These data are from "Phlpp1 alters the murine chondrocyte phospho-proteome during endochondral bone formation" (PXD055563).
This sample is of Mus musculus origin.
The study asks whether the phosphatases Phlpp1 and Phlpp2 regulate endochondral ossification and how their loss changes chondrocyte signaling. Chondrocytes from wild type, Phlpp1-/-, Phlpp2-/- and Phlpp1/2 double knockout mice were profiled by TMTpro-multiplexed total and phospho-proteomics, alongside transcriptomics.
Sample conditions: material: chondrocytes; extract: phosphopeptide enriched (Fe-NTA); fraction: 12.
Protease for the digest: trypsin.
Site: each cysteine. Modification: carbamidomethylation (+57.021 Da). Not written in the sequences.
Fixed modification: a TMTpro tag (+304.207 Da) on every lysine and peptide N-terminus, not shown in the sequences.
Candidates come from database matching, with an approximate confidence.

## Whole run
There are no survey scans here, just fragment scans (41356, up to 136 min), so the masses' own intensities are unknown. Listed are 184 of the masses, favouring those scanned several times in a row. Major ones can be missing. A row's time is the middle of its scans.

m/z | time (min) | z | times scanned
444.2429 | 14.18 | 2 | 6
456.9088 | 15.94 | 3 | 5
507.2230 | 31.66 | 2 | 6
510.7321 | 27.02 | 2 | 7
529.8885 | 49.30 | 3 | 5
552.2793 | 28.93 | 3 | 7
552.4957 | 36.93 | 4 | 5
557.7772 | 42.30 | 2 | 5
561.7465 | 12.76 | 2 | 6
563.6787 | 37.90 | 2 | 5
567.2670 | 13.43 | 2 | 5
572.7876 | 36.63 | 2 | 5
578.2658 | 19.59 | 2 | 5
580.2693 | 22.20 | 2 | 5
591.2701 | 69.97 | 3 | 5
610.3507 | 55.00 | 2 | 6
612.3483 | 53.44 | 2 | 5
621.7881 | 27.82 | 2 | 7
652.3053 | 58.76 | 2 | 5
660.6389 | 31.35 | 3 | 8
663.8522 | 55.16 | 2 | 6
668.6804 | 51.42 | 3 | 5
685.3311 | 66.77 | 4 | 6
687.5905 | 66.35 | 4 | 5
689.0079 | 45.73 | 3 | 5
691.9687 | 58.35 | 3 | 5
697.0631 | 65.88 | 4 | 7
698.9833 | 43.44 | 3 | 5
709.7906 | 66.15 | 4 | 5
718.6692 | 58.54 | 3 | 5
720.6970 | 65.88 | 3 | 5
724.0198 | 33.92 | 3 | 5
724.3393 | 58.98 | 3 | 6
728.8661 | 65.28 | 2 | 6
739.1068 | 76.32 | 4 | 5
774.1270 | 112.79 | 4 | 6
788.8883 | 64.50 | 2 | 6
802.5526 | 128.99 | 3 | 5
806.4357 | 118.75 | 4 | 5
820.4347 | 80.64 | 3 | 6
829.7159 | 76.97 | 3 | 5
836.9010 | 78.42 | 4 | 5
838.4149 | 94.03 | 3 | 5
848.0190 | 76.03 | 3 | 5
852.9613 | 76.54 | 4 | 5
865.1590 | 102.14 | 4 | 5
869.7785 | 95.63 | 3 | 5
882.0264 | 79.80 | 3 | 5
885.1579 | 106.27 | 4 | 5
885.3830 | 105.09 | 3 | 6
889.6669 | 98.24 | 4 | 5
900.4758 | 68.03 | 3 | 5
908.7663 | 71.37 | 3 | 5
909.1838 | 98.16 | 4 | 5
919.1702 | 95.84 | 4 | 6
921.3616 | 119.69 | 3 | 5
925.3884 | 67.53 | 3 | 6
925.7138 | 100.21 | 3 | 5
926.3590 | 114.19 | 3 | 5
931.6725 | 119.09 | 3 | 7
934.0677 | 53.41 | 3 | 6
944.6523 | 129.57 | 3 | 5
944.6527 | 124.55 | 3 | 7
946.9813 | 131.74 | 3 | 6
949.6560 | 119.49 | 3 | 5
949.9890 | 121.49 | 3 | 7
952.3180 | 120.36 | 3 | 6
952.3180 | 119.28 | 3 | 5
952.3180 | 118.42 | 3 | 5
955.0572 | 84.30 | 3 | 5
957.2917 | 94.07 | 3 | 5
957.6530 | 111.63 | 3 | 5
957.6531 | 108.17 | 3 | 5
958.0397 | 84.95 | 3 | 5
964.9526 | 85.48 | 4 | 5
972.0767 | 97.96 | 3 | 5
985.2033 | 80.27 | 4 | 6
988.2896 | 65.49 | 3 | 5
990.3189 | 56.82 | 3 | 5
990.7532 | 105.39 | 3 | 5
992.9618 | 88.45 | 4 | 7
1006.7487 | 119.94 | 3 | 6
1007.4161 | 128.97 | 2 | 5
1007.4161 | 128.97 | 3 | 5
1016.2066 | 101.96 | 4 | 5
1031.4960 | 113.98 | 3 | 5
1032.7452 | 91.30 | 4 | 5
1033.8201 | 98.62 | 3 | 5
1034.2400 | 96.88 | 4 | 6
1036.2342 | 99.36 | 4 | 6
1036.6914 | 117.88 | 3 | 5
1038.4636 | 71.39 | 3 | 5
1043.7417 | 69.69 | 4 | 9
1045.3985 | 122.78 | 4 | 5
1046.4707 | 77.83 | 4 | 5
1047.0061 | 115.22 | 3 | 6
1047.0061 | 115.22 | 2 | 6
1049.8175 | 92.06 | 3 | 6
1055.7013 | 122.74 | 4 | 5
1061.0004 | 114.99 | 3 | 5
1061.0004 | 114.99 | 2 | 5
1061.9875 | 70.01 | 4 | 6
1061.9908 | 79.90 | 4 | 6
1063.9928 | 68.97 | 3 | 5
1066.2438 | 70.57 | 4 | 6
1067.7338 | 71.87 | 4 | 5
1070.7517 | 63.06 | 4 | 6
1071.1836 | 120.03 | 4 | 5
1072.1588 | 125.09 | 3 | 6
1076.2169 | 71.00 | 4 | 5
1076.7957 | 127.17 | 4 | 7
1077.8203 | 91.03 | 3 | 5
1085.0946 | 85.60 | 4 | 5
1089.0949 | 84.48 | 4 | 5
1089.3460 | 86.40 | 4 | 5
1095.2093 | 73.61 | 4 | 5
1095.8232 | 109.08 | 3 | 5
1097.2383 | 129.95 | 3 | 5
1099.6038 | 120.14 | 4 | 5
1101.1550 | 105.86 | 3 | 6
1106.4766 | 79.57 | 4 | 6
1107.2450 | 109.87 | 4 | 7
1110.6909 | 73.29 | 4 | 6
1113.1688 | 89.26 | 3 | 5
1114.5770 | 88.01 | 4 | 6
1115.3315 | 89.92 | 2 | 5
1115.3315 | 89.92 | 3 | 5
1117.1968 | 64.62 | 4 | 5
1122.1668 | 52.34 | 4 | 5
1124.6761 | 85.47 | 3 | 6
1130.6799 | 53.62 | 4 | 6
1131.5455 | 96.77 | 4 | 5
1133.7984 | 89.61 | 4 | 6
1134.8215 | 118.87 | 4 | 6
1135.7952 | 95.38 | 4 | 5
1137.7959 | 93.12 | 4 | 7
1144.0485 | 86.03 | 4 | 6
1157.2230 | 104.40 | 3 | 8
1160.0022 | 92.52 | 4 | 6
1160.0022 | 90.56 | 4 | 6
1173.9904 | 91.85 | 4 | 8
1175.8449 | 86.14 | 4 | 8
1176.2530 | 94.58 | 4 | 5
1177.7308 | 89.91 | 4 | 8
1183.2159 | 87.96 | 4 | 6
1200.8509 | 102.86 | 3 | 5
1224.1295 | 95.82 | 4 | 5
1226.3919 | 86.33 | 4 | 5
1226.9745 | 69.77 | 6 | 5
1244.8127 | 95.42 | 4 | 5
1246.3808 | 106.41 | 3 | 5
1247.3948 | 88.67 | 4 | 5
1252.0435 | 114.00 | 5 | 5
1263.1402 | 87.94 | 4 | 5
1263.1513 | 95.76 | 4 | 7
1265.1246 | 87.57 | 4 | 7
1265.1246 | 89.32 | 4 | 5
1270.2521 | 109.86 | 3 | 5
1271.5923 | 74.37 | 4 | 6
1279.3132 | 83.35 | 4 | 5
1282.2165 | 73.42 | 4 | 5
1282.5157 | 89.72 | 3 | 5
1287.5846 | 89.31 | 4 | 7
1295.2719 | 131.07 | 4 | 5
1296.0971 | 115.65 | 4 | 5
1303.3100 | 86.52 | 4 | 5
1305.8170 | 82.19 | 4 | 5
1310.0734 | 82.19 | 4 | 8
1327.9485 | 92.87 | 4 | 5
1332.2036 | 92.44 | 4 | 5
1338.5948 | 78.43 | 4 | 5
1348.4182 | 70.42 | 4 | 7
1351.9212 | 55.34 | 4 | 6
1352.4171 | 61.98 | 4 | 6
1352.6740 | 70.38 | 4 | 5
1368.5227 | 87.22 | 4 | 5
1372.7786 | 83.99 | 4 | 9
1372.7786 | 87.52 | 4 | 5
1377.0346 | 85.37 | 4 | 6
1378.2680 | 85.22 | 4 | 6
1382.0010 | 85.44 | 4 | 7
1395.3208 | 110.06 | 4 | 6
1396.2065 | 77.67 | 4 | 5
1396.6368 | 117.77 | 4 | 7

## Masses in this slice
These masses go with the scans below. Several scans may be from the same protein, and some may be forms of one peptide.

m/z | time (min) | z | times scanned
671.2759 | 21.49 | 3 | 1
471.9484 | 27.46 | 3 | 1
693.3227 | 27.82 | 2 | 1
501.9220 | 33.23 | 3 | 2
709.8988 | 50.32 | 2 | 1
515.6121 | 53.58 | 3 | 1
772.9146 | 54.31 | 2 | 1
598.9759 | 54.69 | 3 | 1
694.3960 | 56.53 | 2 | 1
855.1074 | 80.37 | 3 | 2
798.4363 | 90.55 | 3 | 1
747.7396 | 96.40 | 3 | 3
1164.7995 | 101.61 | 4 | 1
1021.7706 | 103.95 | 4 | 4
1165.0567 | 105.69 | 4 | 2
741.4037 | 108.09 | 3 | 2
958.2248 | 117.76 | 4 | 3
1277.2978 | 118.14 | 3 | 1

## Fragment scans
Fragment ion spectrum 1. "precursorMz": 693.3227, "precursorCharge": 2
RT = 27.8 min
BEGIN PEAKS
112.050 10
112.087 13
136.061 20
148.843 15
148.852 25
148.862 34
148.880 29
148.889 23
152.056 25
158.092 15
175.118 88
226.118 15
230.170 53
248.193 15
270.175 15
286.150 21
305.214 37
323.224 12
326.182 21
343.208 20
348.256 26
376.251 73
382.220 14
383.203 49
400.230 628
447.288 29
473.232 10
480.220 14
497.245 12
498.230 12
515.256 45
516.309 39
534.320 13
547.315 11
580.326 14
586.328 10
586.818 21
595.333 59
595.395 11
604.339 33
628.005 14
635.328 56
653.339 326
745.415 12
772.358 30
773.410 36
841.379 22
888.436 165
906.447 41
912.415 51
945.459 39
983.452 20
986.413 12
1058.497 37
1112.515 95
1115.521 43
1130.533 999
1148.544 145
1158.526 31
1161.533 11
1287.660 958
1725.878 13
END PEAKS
Annotated peaks:
175.12,y1 +R
343.21,y3 +PA
400.23,y4 +G
515.26,y5 +D
772.36,y7 +QE
376.25,b1 +A
447.29,b2 +A
986.41,b6
158.09,y1-NH3
326.18,y3-NH3
382.22,y4-H2O
383.20,y4-NH3
497.25,y5-H2O
498.23,y5-NH3
841.38,y8-H3PO4
912.42,y9-H3PO4
516.31,b3-H3PO4
773.41,b5-H3PO4
888.44,b6-H3PO4
945.46,b7-H3PO4
348.26,a1
226.12,GPA internal
112.09,R-NH3 immonium
305.21,tag ion
Potential peptides:
  AAS(+79.97)QEDGPAR (prob. 99%)
From: Tensin 3 (Tns3, A0A5F8MPF2)

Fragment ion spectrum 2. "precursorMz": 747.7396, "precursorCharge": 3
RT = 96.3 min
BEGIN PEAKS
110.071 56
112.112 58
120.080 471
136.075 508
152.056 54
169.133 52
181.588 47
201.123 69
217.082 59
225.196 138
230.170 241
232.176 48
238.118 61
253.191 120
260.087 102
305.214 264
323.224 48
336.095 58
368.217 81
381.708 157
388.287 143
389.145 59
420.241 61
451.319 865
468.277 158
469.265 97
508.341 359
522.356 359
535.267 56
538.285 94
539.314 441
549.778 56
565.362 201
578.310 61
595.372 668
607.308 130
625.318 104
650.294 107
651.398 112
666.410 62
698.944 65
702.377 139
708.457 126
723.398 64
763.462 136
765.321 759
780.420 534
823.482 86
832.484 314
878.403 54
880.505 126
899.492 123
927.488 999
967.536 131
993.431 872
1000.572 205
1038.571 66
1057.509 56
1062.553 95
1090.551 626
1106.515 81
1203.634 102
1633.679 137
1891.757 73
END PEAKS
Annotated peaks:
451.32,y1 +K
508.34,y2 +G
595.37,y3 +S
708.46,y4 +I
823.48,y5 +D
880.51,y6 +G
967.54,y7 +S
1038.57,y8 +A
468.28,b1 +Y
539.31,b2 +A
723.40,b4 +PS
780.42,b5 +G
927.49,b6 +F
1090.55,b7 +Y
1203.63,b8 +I
899.49,a6
1062.55,a7
201.12,IS internal
260.09,SGD internal
120.08,F immonium
136.08,Y immonium
305.21,tag ion
Potential peptides:
  YAPSGFYIASGDISGK (prob. 99%)
From: WD repeat-containing protein 1 (Wdr1, O88342)

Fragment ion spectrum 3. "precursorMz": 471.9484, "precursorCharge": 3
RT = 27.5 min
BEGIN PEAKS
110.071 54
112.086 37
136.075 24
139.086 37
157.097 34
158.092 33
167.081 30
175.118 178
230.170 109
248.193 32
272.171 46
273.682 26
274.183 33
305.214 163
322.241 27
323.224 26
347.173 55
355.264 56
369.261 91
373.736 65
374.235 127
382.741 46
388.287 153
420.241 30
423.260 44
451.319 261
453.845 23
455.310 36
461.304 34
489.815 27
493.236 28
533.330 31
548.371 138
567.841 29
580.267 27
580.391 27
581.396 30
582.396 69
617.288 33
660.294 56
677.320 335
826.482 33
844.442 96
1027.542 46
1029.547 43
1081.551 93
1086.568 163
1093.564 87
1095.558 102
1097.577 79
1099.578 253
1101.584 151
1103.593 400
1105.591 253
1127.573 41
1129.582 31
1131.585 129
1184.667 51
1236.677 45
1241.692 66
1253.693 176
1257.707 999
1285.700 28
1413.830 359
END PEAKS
Annotated peaks:
175.12,y1 +R
493.24,y5
580.27,y6 +S
677.32,y7 +P
369.26,b1++ +K
461.30,b3++ +PS
489.82,b4++ +G
533.33,b5++ +S
158.09,y1-NH3
660.29,y7-NH3
567.84,b6-H2O++
1413.83,parent
112.09,R-NH3 immonium
305.21,tag ion
Potential peptides:
  KPSGSSSR (prob. 90%)
From: Heterochromatin protein 1-binding protein 3 (Hp1bp3, Q3TEA8)

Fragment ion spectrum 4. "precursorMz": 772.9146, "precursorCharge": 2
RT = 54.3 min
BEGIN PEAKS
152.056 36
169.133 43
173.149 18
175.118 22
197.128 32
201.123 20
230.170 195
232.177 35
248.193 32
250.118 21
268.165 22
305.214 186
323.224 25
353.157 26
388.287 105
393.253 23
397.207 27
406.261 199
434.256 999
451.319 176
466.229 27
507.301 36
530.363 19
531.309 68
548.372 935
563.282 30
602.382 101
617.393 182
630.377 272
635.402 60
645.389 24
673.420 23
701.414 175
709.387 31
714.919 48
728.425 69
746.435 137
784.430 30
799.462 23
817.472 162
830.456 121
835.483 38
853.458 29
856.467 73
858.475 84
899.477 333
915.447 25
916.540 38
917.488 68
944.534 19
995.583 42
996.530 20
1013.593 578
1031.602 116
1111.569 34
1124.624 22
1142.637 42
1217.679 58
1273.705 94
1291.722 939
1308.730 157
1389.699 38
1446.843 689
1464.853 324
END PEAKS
Annotated peaks:
451.32,y1 +K
548.37,y2 +P
915.45,y5 +AES(+79.97)
1111.57,y7 +PV
434.26,b1 +E
531.31,b2 +P
630.38,b3 +V
701.41,b4 +A
830.46,b5 +E
530.36,y2-H2O
617.39,y3-H3PO4
746.44,y4-H3PO4
817.47,y5-H3PO4
916.54,y6-H3PO4
1013.59,y7-H3PO4
507.30,y7-H3PO4++
899.48,b6-H3PO4
996.53,b7-H3PO4
406.26,a1
602.38,a3
673.42,a4
169.13,PV-CO internal
197.13,PV internal
268.17,PVA internal
397.21,PVAE internal
305.21,tag ion
Potential peptides:
  EPVAES(+79.97)PK (prob. 99%)
From: Leukocyte receptor cluster member 8 homolog (Leng8, Q8CBY3)

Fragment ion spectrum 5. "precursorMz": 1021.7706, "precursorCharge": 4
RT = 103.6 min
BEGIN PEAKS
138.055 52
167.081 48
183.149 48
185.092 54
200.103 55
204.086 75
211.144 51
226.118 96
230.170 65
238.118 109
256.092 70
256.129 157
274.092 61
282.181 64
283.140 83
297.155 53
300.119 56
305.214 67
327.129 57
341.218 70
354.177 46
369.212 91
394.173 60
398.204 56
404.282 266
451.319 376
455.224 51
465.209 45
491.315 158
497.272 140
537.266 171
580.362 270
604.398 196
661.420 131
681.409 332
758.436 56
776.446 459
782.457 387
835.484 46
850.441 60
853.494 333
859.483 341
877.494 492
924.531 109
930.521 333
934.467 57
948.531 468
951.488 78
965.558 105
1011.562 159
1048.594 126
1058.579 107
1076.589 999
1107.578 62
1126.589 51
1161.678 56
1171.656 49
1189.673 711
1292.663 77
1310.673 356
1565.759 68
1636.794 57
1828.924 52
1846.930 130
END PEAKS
Annotated peaks:
451.32,y1 +K
580.36,y2 +E
681.41,y3 +T
782.46,y4 +T
853.49,y5 +A
924.53,y6 +A
1011.56,y7 +S
1126.59,y8 +D
1310.67,y10 +PS
404.28,b1 +V
491.32,b2 +S
604.40,b3 +L
661.42,b4 +G
776.45,b5 +D
877.49,b6 +T
948.53,b7 +A
1076.59,b8 +Q
1189.67,b9 +I
835.48,y5-H2O
1292.66,y10-H2O
1565.76,y13-H3PO4
1636.79,y14-H3PO4
1846.93,y16-H3PO4
758.44,b5-H2O
859.48,b6-H2O
930.52,b7-H2O
1058.58,b8-H2O
1171.66,b9-H2O
1048.59,a8
1161.68,a9
167.08,PS-H2O internal
183.15,IP-CO internal
185.09,PS internal
200.10,AQ internal
211.14,IP internal
226.12,PQ internal
238.12,PSA-H2O internal
256.13,PSA internal
282.18,PLA internal
283.14,QGP internal
297.16,PQA internal
300.12,DPS internal
354.18,GPQA internal
369.21,IPSA internal
398.20,PQAT internal
497.27,PSALQ internal
305.21,tag ion
Potential peptides:
  VSLGDTAQIPSALQGPQATPLAAS(+79.97)DPSDSAATTEK (prob. 90%)
From: Partner of Y14 and mago (Pym1, Q8CHP5)

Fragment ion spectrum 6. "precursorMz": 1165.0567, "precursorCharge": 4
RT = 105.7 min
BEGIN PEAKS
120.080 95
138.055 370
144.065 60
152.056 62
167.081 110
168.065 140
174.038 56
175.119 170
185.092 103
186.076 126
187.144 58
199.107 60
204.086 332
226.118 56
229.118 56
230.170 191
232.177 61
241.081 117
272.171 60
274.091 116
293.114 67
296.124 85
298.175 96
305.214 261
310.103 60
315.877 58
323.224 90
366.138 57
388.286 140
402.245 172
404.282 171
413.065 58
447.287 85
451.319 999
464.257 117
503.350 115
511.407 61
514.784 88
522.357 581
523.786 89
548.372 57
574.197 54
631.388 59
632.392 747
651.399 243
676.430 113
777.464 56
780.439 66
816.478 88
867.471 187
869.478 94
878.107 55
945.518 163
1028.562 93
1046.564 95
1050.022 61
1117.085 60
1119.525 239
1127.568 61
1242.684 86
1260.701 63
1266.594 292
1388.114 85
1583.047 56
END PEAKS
Annotated peaks:
175.12,y1 +R
402.25,y3 +VQ
1119.53,y10
1266.59,y11 +F
404.28,b1 +V
503.35,b2 +V
632.39,b3 +E
816.48,b5 +PS
945.52,b6 +E
1046.56,b7 +T
1260.70,b9 +LT
1028.56,b7-H2O
1242.68,b9-H2O
120.08,F immonium
305.21,tag ion
Potential peptides:
  VVEPSETLTIVSETPTEVHPEPS(+79.97)PSTM(+15.99)DFPESSTTDVQR selected as M+1 (prob. 40%)
  VVEPSETLTIVSET(+79.97)PTEVHPEPSPSTM(+15.99)DFPESSTTDVQR selected as M+1 (prob. 15%)
  VVEPSETLTIVSETPTEVHPEPSPS(+79.97)TM(+15.99)DFPESSTTDVQR selected as M+1 (prob. 10%)
  VVEPSETLTIVSETPTEVHPEPSPST(+79.97)M(+15.99)DFPESSTTDVQR selected as M+1 (prob. 5%)
  other (prob. 30%)
From: Protein SON (Son, Q9QX47), if the peptide is right

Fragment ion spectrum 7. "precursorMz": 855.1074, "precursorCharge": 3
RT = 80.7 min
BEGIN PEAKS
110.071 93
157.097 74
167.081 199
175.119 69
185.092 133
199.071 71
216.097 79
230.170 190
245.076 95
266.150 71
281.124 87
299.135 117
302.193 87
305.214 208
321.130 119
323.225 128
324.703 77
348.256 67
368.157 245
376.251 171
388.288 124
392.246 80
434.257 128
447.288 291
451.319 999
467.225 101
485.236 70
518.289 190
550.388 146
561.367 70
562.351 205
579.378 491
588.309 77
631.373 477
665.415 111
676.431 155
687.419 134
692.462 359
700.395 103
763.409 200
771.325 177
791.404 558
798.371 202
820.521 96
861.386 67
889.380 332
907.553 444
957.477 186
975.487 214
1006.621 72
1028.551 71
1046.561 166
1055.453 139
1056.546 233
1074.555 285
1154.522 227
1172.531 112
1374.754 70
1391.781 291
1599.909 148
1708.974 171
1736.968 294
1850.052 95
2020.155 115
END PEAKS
Annotated peaks:
451.32,y1 +K
579.38,y2 +Q
692.46,y3 +L
820.52,y4 +Q
907.55,y5 +S
1006.62,y6 +V
1391.78,y10
392.25,b1 +S
889.38,b5
1172.53,b8 +PSV
561.37,y2-H2O
562.35,y2-NH3
1374.75,y10-NH3
518.29,b3-H3PO4
631.37,b4-H3PO4
791.40,b5-H3PO4
975.49,b7-H3PO4
1055.45,b7-H2O
1074.56,b8-H3PO4
1154.52,b8-H2O
861.39,a5
157.10,PS-CO internal
167.08,PS-H2O internal
185.09,PS internal
216.10,SQ internal
281.12,PSN-H2O internal
299.14,PSN internal
485.24,PSNSV internal
305.21,tag ion
Potential peptides:
  SGS(+79.97)LCPSVPSNSVSQLQK (prob. 98%)
From: Villin-like protein (Vill, Q91YD6)

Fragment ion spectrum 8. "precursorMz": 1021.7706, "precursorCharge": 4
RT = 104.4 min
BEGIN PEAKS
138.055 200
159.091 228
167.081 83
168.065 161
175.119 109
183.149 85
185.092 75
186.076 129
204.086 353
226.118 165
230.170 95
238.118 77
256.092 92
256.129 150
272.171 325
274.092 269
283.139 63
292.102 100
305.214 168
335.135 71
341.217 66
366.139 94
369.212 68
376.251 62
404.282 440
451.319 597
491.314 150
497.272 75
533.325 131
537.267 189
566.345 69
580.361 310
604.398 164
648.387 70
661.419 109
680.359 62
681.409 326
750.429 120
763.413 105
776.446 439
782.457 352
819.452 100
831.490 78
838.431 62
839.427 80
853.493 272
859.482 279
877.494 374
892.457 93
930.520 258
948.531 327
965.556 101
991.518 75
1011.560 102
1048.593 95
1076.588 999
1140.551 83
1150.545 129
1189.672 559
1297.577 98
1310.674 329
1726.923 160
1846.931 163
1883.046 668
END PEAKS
Annotated peaks:
451.32,y1 +K
580.36,y2 +E
681.41,y3 +T
782.46,y4 +T
853.49,y5 +A
1011.56,y7 +SA
1310.67,y10 +PSD
404.28,b1 +V
491.31,b2 +S
604.40,b3 +L
661.42,b4 +G
776.45,b5 +D
877.49,b6 +T
948.53,b7 +A
1076.59,b8 +Q
1189.67,b9 +I
1846.93,y16-H3PO4
859.48,b6-H2O
930.52,b7-H2O
1048.59,a8
167.08,PS-H2O internal
185.09,PS internal
226.12,PQ internal
238.12,PSA-H2O internal
256.13,PSA internal
283.14,QGP internal
369.21,IPSA internal
497.27,PSALQ internal
305.21,tag ion
Potential peptides:
  VSLGDTAQIPSALQGPQATPLAAS(+79.97)DPSDSAATTEK (prob. 45%)
  VSLGDTAQIPSALQGPQAT(+79.97)PLAASDPSDSAATTEK (prob. 30%)
  VSLGDTAQIPS(+79.97)ALQGPQATPLAASDPSDSAATTEK (prob. 20%)
From: Partner of Y14 and mago (Pym1, Q8CHP5)

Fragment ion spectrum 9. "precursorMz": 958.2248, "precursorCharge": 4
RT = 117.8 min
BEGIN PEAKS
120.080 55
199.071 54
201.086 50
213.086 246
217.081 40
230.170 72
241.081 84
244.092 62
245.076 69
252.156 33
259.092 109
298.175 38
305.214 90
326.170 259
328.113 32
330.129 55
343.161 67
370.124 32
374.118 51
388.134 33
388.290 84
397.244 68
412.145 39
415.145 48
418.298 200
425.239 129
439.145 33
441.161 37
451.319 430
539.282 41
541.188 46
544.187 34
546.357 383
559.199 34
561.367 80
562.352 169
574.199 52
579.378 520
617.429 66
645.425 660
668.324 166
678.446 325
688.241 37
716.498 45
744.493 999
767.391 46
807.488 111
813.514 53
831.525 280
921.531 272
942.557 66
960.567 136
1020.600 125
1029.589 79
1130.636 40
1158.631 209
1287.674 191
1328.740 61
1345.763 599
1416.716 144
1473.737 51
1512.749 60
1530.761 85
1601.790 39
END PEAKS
Annotated peaks:
451.32,y1 +K
579.38,y2 +Q
678.45,y3 +V
807.49,y4 +E
921.53,y5 +N
1020.60,y6 +V
1345.76,y9 +PDI
418.30,b1 +L
546.36,b2 +Q
645.43,b3 +V
744.49,b4 +V
831.53,b5 +S
960.57,b6 +E
561.37,y2-H2O
562.35,y2-NH3
1328.74,y9-NH3
813.51,b5-H2O
942.56,b6-H2O
1029.59,b7-H3PO4
1158.63,b8-H3PO4
1287.67,b9-H3PO4
1416.72,b10-H3PO4
1473.74,b11-H3PO4
1530.76,b12-H3PO4
1601.79,b13-H3PO4
617.43,a3
716.50,a4
199.07,SE-H2O internal
201.09,EA internal
213.09,PD internal
217.08,SE internal
241.08,EE-H2O internal
244.09,NE internal
245.08,DE internal
259.09,EE internal
326.17,PDI internal
330.13,EEA internal
343.16,VNE internal
370.12,EEE-H2O internal
374.12,DEE internal
388.13,EEE internal
425.24,LVPD internal
539.28,PDIVN internal
668.32,PDIVNE internal
305.21,tag ion
Potential peptides:
  LQVVSES(+79.97)EEEGGADEEEALVPDIVNEVQK (prob. 99%)
From: U3 small nucleolar RNA-associated protein 14 homolog A (Utp14a, Q640M1)

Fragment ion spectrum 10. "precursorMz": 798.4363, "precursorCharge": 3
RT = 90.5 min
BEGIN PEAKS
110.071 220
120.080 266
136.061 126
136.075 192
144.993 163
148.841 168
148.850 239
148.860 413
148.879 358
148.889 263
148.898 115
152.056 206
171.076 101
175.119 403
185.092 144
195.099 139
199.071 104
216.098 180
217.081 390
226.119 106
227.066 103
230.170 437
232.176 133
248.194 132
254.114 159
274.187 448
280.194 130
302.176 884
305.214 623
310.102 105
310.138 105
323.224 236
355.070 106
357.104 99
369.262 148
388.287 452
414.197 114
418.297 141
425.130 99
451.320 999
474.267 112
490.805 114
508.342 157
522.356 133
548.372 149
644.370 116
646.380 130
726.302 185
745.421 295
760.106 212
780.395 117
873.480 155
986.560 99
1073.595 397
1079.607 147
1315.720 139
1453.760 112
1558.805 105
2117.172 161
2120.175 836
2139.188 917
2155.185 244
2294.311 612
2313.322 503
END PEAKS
Annotated peaks:
175.12,y1 +R
274.19,y2 +V
474.27,y4 +AE
644.37,y6 +AV
745.42,y7 +T
873.48,y8 +Q
986.56,y9 +L
1073.60,y10 +S
1315.72,y12 +LE
369.26,b1++ +K
1558.81,y15-H3PO4
490.81,b4-H3PO4++
305.21,tag ion
Potential peptides:
  KSSS(+79.97)LESLQTAVAEVR (prob. 70%)
  KSS(+79.97)SLESLQTAVAEVR (prob. 20%)
  KS(+79.97)SSLESLQTAVAEVR (prob. 5%)
From: Partitioning defective 3 homolog B (Pard3b, Q9CSB4)

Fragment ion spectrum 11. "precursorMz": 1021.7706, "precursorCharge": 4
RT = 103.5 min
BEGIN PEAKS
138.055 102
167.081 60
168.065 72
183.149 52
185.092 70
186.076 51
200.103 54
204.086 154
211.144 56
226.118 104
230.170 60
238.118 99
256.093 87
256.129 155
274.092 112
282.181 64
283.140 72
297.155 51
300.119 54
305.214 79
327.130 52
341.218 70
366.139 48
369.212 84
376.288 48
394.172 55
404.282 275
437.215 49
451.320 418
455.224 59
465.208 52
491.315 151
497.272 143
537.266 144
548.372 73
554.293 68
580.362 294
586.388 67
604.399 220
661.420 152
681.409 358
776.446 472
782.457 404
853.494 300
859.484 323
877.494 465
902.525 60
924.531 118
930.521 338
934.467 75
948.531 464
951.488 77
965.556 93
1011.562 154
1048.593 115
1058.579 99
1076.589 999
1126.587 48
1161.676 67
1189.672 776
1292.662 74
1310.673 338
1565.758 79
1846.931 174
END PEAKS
The same precursor as scan 5 and at about the same time. Shared peaks include that scan's y2, y3, y4, y5, y6, y7, y8 and y10.
Annotated peaks:
451.32,y1 +K
580.36,y2 +E
681.41,y3 +T
782.46,y4 +T
853.49,y5 +A
924.53,y6 +A
1011.56,y7 +S
1126.59,y8 +D
1310.67,y10 +PS
404.28,b1 +V
491.32,b2 +S
604.40,b3 +L
661.42,b4 +G
776.45,b5 +D
877.49,b6 +T
948.53,b7 +A
1076.59,b8 +Q
1189.67,b9 +I
1292.66,y10-H2O
1565.76,y13-H3PO4
1846.93,y16-H3PO4
586.39,b3-H2O
859.48,b6-H2O
930.52,b7-H2O
1058.58,b8-H2O
376.29,a1
1048.59,a8
1161.68,a9
167.08,PS-H2O internal
183.15,IP-CO internal
185.09,PS internal
200.10,AQ internal
211.14,IP internal
226.12,PQ internal
238.12,PSA-H2O internal
256.13,PSA internal
282.18,PLA internal
283.14,QGP internal
297.16,PQA internal
300.12,DPS internal
369.21,IPSA internal
497.27,PSALQ internal
554.29,PSALQG internal
305.21,tag ion
Potential peptides:
  VSLGDTAQIPSALQGPQATPLAAS(+79.97)DPSDSAATTEK (prob. 80%)
  VSLGDTAQIPSALQGPQAT(+79.97)PLAASDPSDSAATTEK (prob. 10%)
  VSLGDTAQIPS(+79.97)ALQGPQATPLAASDPSDSAATTEK (prob. 5%)
From: Partner of Y14 and mago (Pym1, Q8CHP5)

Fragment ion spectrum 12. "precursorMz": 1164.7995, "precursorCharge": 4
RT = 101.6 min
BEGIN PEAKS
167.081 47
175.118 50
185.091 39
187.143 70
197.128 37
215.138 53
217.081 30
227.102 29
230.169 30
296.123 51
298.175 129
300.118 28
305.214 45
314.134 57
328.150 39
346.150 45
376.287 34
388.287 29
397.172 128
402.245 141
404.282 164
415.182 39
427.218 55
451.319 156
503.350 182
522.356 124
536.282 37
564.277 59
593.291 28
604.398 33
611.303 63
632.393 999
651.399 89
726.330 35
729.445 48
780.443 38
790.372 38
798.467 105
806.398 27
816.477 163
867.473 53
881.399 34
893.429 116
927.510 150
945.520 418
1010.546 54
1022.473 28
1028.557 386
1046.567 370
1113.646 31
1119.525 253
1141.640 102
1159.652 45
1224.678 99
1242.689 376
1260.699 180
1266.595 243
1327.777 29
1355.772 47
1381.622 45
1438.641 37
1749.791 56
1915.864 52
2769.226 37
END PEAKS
Annotated peaks:
175.12,y1 +R
402.25,y3 +VQ
806.40,y7
893.43,y8 +S
1022.47,y9 +E
1119.53,y10 +P
1266.60,y11 +F
1381.62,y12 +D
404.28,b1 +V
503.35,b2 +V
632.39,b3 +E
729.45,b4 +P
816.48,b5 +S
945.52,b6 +E
1046.57,b7 +T
1159.65,b8 +L
1260.70,b9 +T
1749.79,y16-CH4SO
2769.23,y25-H3PO4
798.47,b5-H2O
927.51,b6-H2O
1028.56,b7-H2O
1141.64,b8-H2O
1242.69,b9-H2O
1355.77,b10-H2O
376.29,a1
604.40,a3
167.08,PS-H2O internal
185.09,PS internal
187.14,TL-CO internal
197.13,TL-H2O internal
215.14,TL internal
217.08,SE internal
227.10,EP internal
296.12,EPS-H2O internal
314.13,EPS internal
328.15,ETP internal
415.18,PSET internal
427.22,PTEV internal
564.28,PTEVH internal
305.21,tag ion
Potential peptides:
  VVEPSETLTIVSETPTEVHPEPS(+79.97)PSTM(+15.99)DFPESSTTDVQR (prob. 50%)
  VVEPSETLTIVSETPTEVHPEPSPS(+79.97)TM(+15.99)DFPESSTTDVQR (prob. 15%)
  VVEPSETLTIVSET(+79.97)PTEVHPEPSPSTM(+15.99)DFPESSTTDVQR (prob. 15%)
  VVEPSETLTIVSETPTEVHPEPSPST(+79.97)M(+15.99)DFPESSTTDVQR (prob. 5%)
  other (prob. 15%)
From: Protein SON (Son, Q9QX47)

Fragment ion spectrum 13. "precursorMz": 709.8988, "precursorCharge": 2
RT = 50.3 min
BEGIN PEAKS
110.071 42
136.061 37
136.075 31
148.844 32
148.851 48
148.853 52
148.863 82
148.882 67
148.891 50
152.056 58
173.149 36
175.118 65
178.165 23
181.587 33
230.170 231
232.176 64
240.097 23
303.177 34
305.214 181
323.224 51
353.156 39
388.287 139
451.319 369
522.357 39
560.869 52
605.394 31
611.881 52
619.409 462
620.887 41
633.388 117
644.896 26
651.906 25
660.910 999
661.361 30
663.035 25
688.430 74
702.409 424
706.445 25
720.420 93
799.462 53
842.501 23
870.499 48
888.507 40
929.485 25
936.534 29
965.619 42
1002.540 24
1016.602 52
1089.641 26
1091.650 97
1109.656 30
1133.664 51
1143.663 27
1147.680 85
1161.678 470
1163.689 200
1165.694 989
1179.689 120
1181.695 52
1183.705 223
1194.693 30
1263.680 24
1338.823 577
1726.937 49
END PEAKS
Annotated peaks:
451.32,y1 +K
522.36,y2 +A
619.41,y3 +P
633.39,b3 +QSI
688.43,y4-H3PO4
702.41,b4-H3PO4
799.46,b5-H3PO4
870.50,b6-H3PO4
605.39,a3
660.91,parent-H3PO4++
305.21,tag ion
Potential peptides:
  QSIS(+79.97)PAK (prob. 50%)
  other (prob. 50%)
From: Coiled-coil domain-containing protein 81 (Ccdc81, Q9D5W4), if the peptide is right

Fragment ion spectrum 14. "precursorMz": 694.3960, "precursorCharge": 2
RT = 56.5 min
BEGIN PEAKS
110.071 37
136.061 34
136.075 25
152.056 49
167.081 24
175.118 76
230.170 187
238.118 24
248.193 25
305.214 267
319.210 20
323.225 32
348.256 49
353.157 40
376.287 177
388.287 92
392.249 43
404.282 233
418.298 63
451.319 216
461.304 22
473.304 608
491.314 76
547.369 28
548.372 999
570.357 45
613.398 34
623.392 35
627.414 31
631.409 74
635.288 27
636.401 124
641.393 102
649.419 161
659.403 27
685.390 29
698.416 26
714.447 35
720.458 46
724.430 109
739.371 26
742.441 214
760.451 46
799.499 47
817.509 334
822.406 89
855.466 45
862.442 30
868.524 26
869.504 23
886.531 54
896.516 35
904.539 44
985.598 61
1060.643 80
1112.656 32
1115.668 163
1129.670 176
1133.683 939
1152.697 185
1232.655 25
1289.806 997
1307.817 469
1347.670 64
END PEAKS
Annotated peaks:
451.32,y1 +K
548.37,y2 +P
649.42,y3 +T
720.46,y4 +A
817.51,y5 +P
404.28,b1 +V
739.37,b4 +S(+79.97)PA
631.41,y3-H2O
799.50,y5-H2O
886.53,y6-H3PO4
473.30,b2-H3PO4
570.36,b3-H3PO4
641.39,b4-H3PO4
742.44,b5-H3PO4
822.41,b5-H2O
376.29,a1
685.39,parent-H2O++
305.21,tag ion
Potential peptides:
  VS(+79.97)PATPK (prob. 99%)
From: Fibrosin (Fbrs, A0A1N9PTV1)

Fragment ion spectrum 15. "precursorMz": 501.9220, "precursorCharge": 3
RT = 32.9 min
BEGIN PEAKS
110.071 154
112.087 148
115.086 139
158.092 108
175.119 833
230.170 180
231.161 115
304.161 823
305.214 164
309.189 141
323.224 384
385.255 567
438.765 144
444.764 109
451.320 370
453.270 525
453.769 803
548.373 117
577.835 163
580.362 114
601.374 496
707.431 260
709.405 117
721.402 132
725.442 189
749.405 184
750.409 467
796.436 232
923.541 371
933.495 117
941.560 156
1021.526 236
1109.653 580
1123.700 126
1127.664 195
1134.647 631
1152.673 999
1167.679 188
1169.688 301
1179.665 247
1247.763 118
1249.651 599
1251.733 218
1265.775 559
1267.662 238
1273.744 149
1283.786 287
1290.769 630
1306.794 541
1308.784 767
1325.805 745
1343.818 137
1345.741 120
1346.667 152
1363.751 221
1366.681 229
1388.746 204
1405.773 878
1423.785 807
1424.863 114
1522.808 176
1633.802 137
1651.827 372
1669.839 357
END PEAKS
Annotated peaks:
175.12,y1 +R
385.26,y3 +PL
231.16,b1++ +R
158.09,y1-NH3
707.43,y6-H3PO4
601.37,b3-H3PO4
1021.53,b6-H3PO4
112.09,R-NH3 immonium
305.21,tag ion
Potential peptides:
  RAS(+79.97)PRS(+79.97)PLR (prob. 65%)
  other (prob. 35%)
From: High mobility group AT-hook 1 (Hmga1, A0A338P6D0), if the peptide is right

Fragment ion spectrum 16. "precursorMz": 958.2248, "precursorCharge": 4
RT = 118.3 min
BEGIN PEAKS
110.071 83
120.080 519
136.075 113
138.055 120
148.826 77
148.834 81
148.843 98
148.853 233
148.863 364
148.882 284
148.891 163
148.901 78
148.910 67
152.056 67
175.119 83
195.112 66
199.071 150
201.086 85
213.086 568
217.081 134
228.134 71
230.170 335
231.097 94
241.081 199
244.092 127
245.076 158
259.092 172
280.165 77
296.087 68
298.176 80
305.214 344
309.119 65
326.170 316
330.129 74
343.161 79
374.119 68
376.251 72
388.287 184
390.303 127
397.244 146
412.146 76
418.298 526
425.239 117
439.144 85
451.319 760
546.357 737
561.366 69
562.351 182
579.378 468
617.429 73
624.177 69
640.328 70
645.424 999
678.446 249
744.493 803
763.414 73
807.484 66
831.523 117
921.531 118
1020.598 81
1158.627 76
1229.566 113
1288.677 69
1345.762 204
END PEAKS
The same precursor as scan 9. Shared peaks include that scan's b5, y1, y2, y3, y4, y5, y6 and y9.
Annotated peaks:
451.32,y1 +K
579.38,y2 +Q
678.45,y3 +V
807.48,y4 +E
921.53,y5 +N
1020.60,y6 +V
1345.76,y9 +PDI
418.30,b1 +L
546.36,b2 +Q
645.42,b3 +V
744.49,b4 +V
831.52,b5 +S
561.37,y2-H2O
562.35,y2-NH3
1158.63,b8-H3PO4
390.30,a1
617.43,a3
199.07,SE-H2O internal
201.09,EA internal
213.09,PD internal
217.08,SE internal
228.13,QV internal
231.10,EE-CO internal
241.08,EE-H2O internal
244.09,NE internal
245.08,DE internal
259.09,EE internal
326.17,PDI internal
330.13,EEA internal
343.16,VNE internal
374.12,DEE internal
425.24,LVPD internal
305.21,tag ion
Potential peptides:
  LQVVSES(+79.97)EEEGGADEEEALVPDIVNEVQK (prob. 80%)
  LQVVS(+79.97)ESEEEGGADEEEALVPDIVNEVQK (prob. 10%)
From: U3 small nucleolar RNA-associated protein 14 homolog A (Utp14a, Q640M1)

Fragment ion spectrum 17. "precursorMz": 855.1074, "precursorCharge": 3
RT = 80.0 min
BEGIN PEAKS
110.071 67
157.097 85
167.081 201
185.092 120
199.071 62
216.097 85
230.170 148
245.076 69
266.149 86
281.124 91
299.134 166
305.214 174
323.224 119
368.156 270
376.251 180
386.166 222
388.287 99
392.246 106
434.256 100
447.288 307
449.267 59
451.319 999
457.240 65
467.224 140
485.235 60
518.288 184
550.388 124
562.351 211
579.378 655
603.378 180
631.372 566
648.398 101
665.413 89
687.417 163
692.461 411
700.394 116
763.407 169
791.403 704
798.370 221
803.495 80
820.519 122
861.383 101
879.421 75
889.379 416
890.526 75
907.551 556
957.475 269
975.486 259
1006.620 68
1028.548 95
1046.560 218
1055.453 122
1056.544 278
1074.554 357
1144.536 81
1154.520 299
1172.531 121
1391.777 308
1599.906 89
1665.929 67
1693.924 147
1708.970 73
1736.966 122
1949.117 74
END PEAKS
The same precursor as scan 7. Recurring here: scan 7's b8, y1, y2, y3, y4, y5, y6 and y10.
Annotated peaks:
451.32,y1 +K
579.38,y2 +Q
692.46,y3 +L
820.52,y4 +Q
907.55,y5 +S
1006.62,y6 +V
1391.78,y10
392.25,b1 +S
449.27,b2 +G
889.38,b5 +S(+79.97)LC
1172.53,b8 +PSV
562.35,y2-NH3
803.50,y4-NH3
890.53,y5-NH3
518.29,b3-H3PO4
631.37,b4-H3PO4
791.40,b5-H3PO4
975.49,b7-H3PO4
1055.45,b7-H2O
1074.55,b8-H3PO4
1154.52,b8-H2O
861.38,a5
1144.54,a8
157.10,PS-CO internal
167.08,PS-H2O internal
185.09,PS internal
216.10,SQ internal
281.12,PSN-H2O internal
299.13,PSN internal
386.17,PSNS internal
457.24,SQLQ internal
485.24,PSNSV internal
305.21,tag ion
Potential peptides:
  SGS(+79.97)LCPSVPSNSVSQLQK (prob. 99%)
From: Villin-like protein (Vill, Q91YD6)

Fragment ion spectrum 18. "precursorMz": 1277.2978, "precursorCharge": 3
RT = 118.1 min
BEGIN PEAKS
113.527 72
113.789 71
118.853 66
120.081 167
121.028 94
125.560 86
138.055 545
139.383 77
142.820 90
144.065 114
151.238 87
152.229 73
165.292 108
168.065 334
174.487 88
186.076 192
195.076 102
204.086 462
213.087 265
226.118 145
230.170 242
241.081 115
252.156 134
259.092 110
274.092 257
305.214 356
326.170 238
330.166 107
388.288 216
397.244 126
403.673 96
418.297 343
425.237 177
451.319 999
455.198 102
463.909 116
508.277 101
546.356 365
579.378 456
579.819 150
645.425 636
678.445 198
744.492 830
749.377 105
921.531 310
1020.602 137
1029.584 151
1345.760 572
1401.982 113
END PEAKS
Annotated peaks:
451.32,y1 +K
579.38,y2 +Q
678.45,y3 +V
921.53,y5 +NE
1020.60,y6 +V
1345.76,y9 +PDI
418.30,b1 +L
546.36,b2 +Q
645.43,b3 +V
744.49,b4 +V
1029.58,b7-H3PO4
213.09,PD internal
241.08,EE-H2O internal
259.09,EE internal
326.17,PDI internal
425.24,LVPD internal
305.21,tag ion
Potential peptides:
  LQVVSES(+79.97)EEEGGADEEEALVPDIVNEVQK (prob. 45%)
  LQVVS(+79.97)ESEEEGGADEEEALVPDIVNEVQK (prob. 40%)
From: U3 small nucleolar RNA-associated protein 14 homolog A (Utp14a, Q640M1)

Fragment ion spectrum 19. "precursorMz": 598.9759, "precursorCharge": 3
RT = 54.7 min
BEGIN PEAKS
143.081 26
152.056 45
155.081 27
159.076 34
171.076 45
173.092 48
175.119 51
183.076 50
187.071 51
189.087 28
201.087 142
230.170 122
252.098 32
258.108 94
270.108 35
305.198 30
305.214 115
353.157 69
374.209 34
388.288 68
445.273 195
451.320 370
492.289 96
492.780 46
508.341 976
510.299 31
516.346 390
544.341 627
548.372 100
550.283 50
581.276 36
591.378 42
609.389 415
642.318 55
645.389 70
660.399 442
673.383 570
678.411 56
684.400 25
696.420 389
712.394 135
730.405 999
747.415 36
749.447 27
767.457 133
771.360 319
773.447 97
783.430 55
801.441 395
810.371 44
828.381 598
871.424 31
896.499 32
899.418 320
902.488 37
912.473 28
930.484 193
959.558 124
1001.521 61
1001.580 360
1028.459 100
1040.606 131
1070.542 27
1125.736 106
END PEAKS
Annotated peaks:
451.32,y1 +K
508.34,y2 +G
609.39,y3 +T
305.20,y3++
696.42,y4 +S
767.46,y5 +A
896.50,y6 +E
642.32,b3 +AS(+79.97)V
771.36,b4 +E
828.38,b5 +G
899.42,b6 +A
1028.46,b7 +E
591.38,y3-H2O
678.41,y4-H2O
749.45,y5-H2O
445.27,b2-H3PO4
544.34,b3-H3PO4
673.38,b4-H3PO4
730.41,b5-H3PO4
810.37,b5-H2O
801.44,b6-H3PO4
930.48,b7-H3PO4
1001.52,b8-H3PO4
871.42,a6
159.08,AS internal
171.08,ST-H2O internal
173.09,AE-CO internal
183.08,AE-H2O internal
187.07,EG internal
189.09,ST internal
201.09,AE internal
258.11,EGA internal
305.21,tag ion
Potential peptides:
  AS(+79.97)VEGAEASTGK (prob. 99%)
From: Probable RNA-binding protein 19 (Rbm19, Q8R3C6)

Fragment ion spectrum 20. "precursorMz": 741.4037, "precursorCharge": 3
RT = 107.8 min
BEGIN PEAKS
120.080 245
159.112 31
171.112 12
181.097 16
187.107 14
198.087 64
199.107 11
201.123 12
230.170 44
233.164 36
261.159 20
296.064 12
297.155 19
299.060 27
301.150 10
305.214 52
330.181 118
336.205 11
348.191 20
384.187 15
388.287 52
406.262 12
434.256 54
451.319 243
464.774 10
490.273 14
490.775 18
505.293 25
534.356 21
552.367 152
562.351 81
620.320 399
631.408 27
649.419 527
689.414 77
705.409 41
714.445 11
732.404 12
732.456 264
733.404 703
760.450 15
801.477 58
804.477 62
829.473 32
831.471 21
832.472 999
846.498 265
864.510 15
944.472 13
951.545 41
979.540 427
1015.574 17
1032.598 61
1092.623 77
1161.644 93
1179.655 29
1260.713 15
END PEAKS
Annotated peaks:
451.32,y1 +K
552.37,y2 +T
649.42,y3 +P
944.47,y5 +NT(+79.97)
434.26,b1 +E
505.29,b2 +A
620.32,b3 +D
733.40,b4 +L
832.47,b5 +V
979.54,b6 +F
1092.62,b7 +I
1179.66,b8 +S
534.36,y2-H2O
631.41,y3-H2O
732.46,y4-H3PO4
846.50,y5-H3PO4
1032.60,y7-H3PO4
1161.64,b8-H2O
1260.71,b9-H2O
406.26,a1
705.41,a4
804.48,a5
951.55,a6
159.11,SV-CO internal
171.11,PT-CO internal
181.10,PT-H2O internal
187.11,SV internal
199.11,PT internal
201.12,IS internal
233.16,FI-CO internal
261.16,FI internal
296.06,NT(+79.97) internal
301.15,SVN internal
330.18,FIS-H2O internal
348.19,FIS internal
120.08,F immonium
305.21,tag ion
Potential peptides:
  EADLVFISVNT(+79.97)PTK (prob. 99%)
From: UDP-glucose 6-dehydrogenase (Ugdh, O70475)

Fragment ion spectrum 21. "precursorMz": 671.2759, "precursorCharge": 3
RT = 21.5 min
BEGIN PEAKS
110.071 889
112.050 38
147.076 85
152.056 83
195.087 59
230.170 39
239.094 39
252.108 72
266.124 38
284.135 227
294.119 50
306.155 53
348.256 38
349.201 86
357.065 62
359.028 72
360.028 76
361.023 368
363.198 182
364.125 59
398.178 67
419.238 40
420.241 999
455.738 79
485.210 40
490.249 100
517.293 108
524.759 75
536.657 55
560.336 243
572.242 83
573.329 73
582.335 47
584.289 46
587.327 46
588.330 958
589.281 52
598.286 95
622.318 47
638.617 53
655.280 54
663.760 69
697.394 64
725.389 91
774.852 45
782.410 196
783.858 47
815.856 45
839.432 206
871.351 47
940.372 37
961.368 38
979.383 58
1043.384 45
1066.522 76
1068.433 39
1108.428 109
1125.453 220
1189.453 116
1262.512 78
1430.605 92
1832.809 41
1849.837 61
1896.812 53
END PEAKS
Annotated peaks:
147.08,y1 +Q
284.14,y2 +H
398.18,y3 +N
485.21,y4 +S
572.24,y5 +S
420.24,b1 +D
517.29,b2 +P
588.33,b3 +A
725.39,b4 +H
363.20,b4++
782.41,b5 +G
839.43,b6 +G
455.74,b7++ +A
266.12,y2-H2O
655.28,y6-CH4SO
871.35,y8-CH4SO
1189.45,y12-H3PO4
663.76,y13-H3PO4++
490.25,b8-H3PO4++
1066.52,b9-H3PO4
598.29,b10-H3PO4++
815.86,b14-H3PO4++
560.34,a3
697.39,a4
638.62,parent-H3PO4+++
195.09,HG internal
252.11,NH internal
306.16,PAH internal
110.07,H immonium
Potential peptides:
  DPAHGGAS(+79.97)SEM(+15.99)SSNHQ (prob. 90%)
  DPAHGGASS(+79.97)EM(+15.99)SSNHQ (prob. 10%)
From: Insulin-like growth factor 2 (Igf2, P09535)

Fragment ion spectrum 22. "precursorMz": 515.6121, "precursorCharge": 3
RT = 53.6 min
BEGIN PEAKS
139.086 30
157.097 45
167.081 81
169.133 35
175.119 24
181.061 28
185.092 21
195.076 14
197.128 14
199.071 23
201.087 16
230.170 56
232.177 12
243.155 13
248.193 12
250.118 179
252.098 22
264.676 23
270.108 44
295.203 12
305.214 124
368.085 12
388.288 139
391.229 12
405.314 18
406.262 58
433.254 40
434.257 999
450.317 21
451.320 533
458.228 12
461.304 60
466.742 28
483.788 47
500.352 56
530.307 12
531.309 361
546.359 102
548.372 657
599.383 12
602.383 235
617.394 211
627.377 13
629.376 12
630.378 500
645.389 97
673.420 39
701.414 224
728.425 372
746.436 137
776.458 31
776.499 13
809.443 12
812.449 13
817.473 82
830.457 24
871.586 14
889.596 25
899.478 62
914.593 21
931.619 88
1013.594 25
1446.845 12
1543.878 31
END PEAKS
Same neutral mass as scan 4, in a different charge state. Recurring here: scan 4's b1, b2, b3, b4, b5, y1 and y2.
Annotated peaks:
451.32,y1 +K
548.37,y2 +P
458.23,y5++ +AES(+79.97)
434.26,b1 +E
531.31,b2 +P
630.38,b3 +V
701.41,b4 +A
830.46,b5 +E
617.39,y3-H3PO4
746.44,y4-H3PO4
817.47,y5-H3PO4
1013.59,y7-H3PO4
812.45,b5-H2O
899.48,b6-H3PO4
406.26,a1
602.38,a3
673.42,a4
169.13,PV-CO internal
197.13,PV internal
201.09,AE internal
368.09,AES(+79.97) internal
305.21,tag ion
Potential peptides:
  EPVAES(+79.97)PK (prob. 99%)
From: Leukocyte receptor cluster member 8 homolog (Leng8, Q8CBY3)

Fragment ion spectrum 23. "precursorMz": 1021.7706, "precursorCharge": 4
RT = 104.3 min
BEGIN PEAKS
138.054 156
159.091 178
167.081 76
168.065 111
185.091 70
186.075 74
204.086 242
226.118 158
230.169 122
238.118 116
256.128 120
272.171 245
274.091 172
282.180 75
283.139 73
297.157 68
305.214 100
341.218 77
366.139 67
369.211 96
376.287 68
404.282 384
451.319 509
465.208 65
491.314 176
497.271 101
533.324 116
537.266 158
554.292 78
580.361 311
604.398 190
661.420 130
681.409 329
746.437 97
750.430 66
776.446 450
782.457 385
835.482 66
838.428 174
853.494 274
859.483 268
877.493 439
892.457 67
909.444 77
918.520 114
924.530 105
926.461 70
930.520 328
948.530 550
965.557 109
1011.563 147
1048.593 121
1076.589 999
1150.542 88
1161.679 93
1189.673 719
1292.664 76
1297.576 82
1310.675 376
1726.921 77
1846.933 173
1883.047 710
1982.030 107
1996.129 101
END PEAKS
The same precursor as scan 5. Shared peaks include that scan's y1, y2, y3, y4, y5, y6, y7 and y10.
Annotated peaks:
451.32,y1 +K
580.36,y2 +E
681.41,y3 +T
782.46,y4 +T
853.49,y5 +A
924.53,y6 +A
1011.56,y7 +S
1310.68,y10 +PSD
404.28,b1 +V
491.31,b2 +S
604.40,b3 +L
661.42,b4 +G
776.45,b5 +D
877.49,b6 +T
948.53,b7 +A
1076.59,b8 +Q
1189.67,b9 +I
835.48,y5-H2O
1292.66,y10-H2O
1846.93,y16-H3PO4
859.48,b6-H2O
930.52,b7-H2O
376.29,a1
1048.59,a8
1161.68,a9
167.08,PS-H2O internal
185.09,PS internal
226.12,PQ internal
238.12,PSA-H2O internal
256.13,PSA internal
282.18,PLA internal
283.14,QGP internal
297.16,PQA internal
369.21,IPSA internal
497.27,PSALQ internal
554.29,PSALQG internal
305.21,tag ion
Potential peptides:
  VSLGDTAQIPSALQGPQATPLAAS(+79.97)DPSDSAATTEK (prob. 55%)
  VSLGDTAQIPSALQGPQAT(+79.97)PLAASDPSDSAATTEK (prob. 25%)
  VSLGDTAQIPS(+79.97)ALQGPQATPLAASDPSDSAATTEK (prob. 20%)
From: Partner of Y14 and mago (Pym1, Q8CHP5)

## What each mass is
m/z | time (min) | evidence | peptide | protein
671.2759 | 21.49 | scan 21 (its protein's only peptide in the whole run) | DPAHGGAS(+79.97)SEM(+15.99)SSNHQ (site uncertain) | Igf2 (rests on one peptide)
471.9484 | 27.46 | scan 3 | KPSGSSSR | Hp1bp3
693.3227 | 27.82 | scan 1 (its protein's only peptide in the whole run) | AAS(+79.97)QEDGPAR | Tns3 (rests on one peptide)
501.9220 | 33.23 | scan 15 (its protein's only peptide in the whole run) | RAS(+79.97)PRS(+79.97)PLR (uncertain) | Hmga1, if the peptide is right (rests on one peptide)
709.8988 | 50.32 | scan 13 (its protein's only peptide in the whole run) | QSIS(+79.97)PAK (only a guess) | Ccdc81, if the peptide is right (rests on one peptide)
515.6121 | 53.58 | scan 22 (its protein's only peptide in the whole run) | EPVAES(+79.97)PK | Leng8 (rests on one peptide)
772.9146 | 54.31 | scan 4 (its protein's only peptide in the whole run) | EPVAES(+79.97)PK | Leng8 (rests on one peptide)
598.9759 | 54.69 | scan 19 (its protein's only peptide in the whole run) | AS(+79.97)VEGAEASTGK | Rbm19 (rests on one peptide)
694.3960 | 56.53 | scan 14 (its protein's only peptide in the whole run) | VS(+79.97)PATPK | Fbrs (rests on one peptide)
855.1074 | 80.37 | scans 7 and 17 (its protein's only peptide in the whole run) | SGS(+79.97)LCPSVPSNSVSQLQK | Vill (rests on one peptide)
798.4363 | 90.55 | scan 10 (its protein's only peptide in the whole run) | KSSS(+79.97)LESLQTAVAEVR (site uncertain) | Pard3b (rests on one peptide)
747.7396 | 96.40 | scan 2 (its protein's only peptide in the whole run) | YAPSGFYIASGDISGK | Wdr1 (rests on one peptide)
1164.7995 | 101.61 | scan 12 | VVEPSETLTIVSETPTEVHPEPS(+79.97)PSTM(+15.99)DFPESSTTDVQR (site uncertain) | Son
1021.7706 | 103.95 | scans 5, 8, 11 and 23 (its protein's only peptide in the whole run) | VSLGDTAQIPSALQGPQATPLAAS(+79.97)DPSDSAATTEK | Pym1 (rests on one peptide)
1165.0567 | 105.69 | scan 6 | VVEPSETLTIVSETPTEVHPEPS(+79.97)PSTM(+15.99)DFPESSTTDVQR selected as M+1 (only a guess) | Son, if the peptide is right
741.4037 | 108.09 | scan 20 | EADLVFISVNT(+79.97)PTK | Ugdh
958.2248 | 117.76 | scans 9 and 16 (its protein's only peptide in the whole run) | LQVVSES(+79.97)EEEGGADEEEALVPDIVNEVQK | Utp14a (rests on one peptide)
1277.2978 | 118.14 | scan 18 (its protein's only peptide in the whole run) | LQVVSES(+79.97)EEEGGADEEEALVPDIVNEVQK (site uncertain) | Utp14a (rests on one peptide)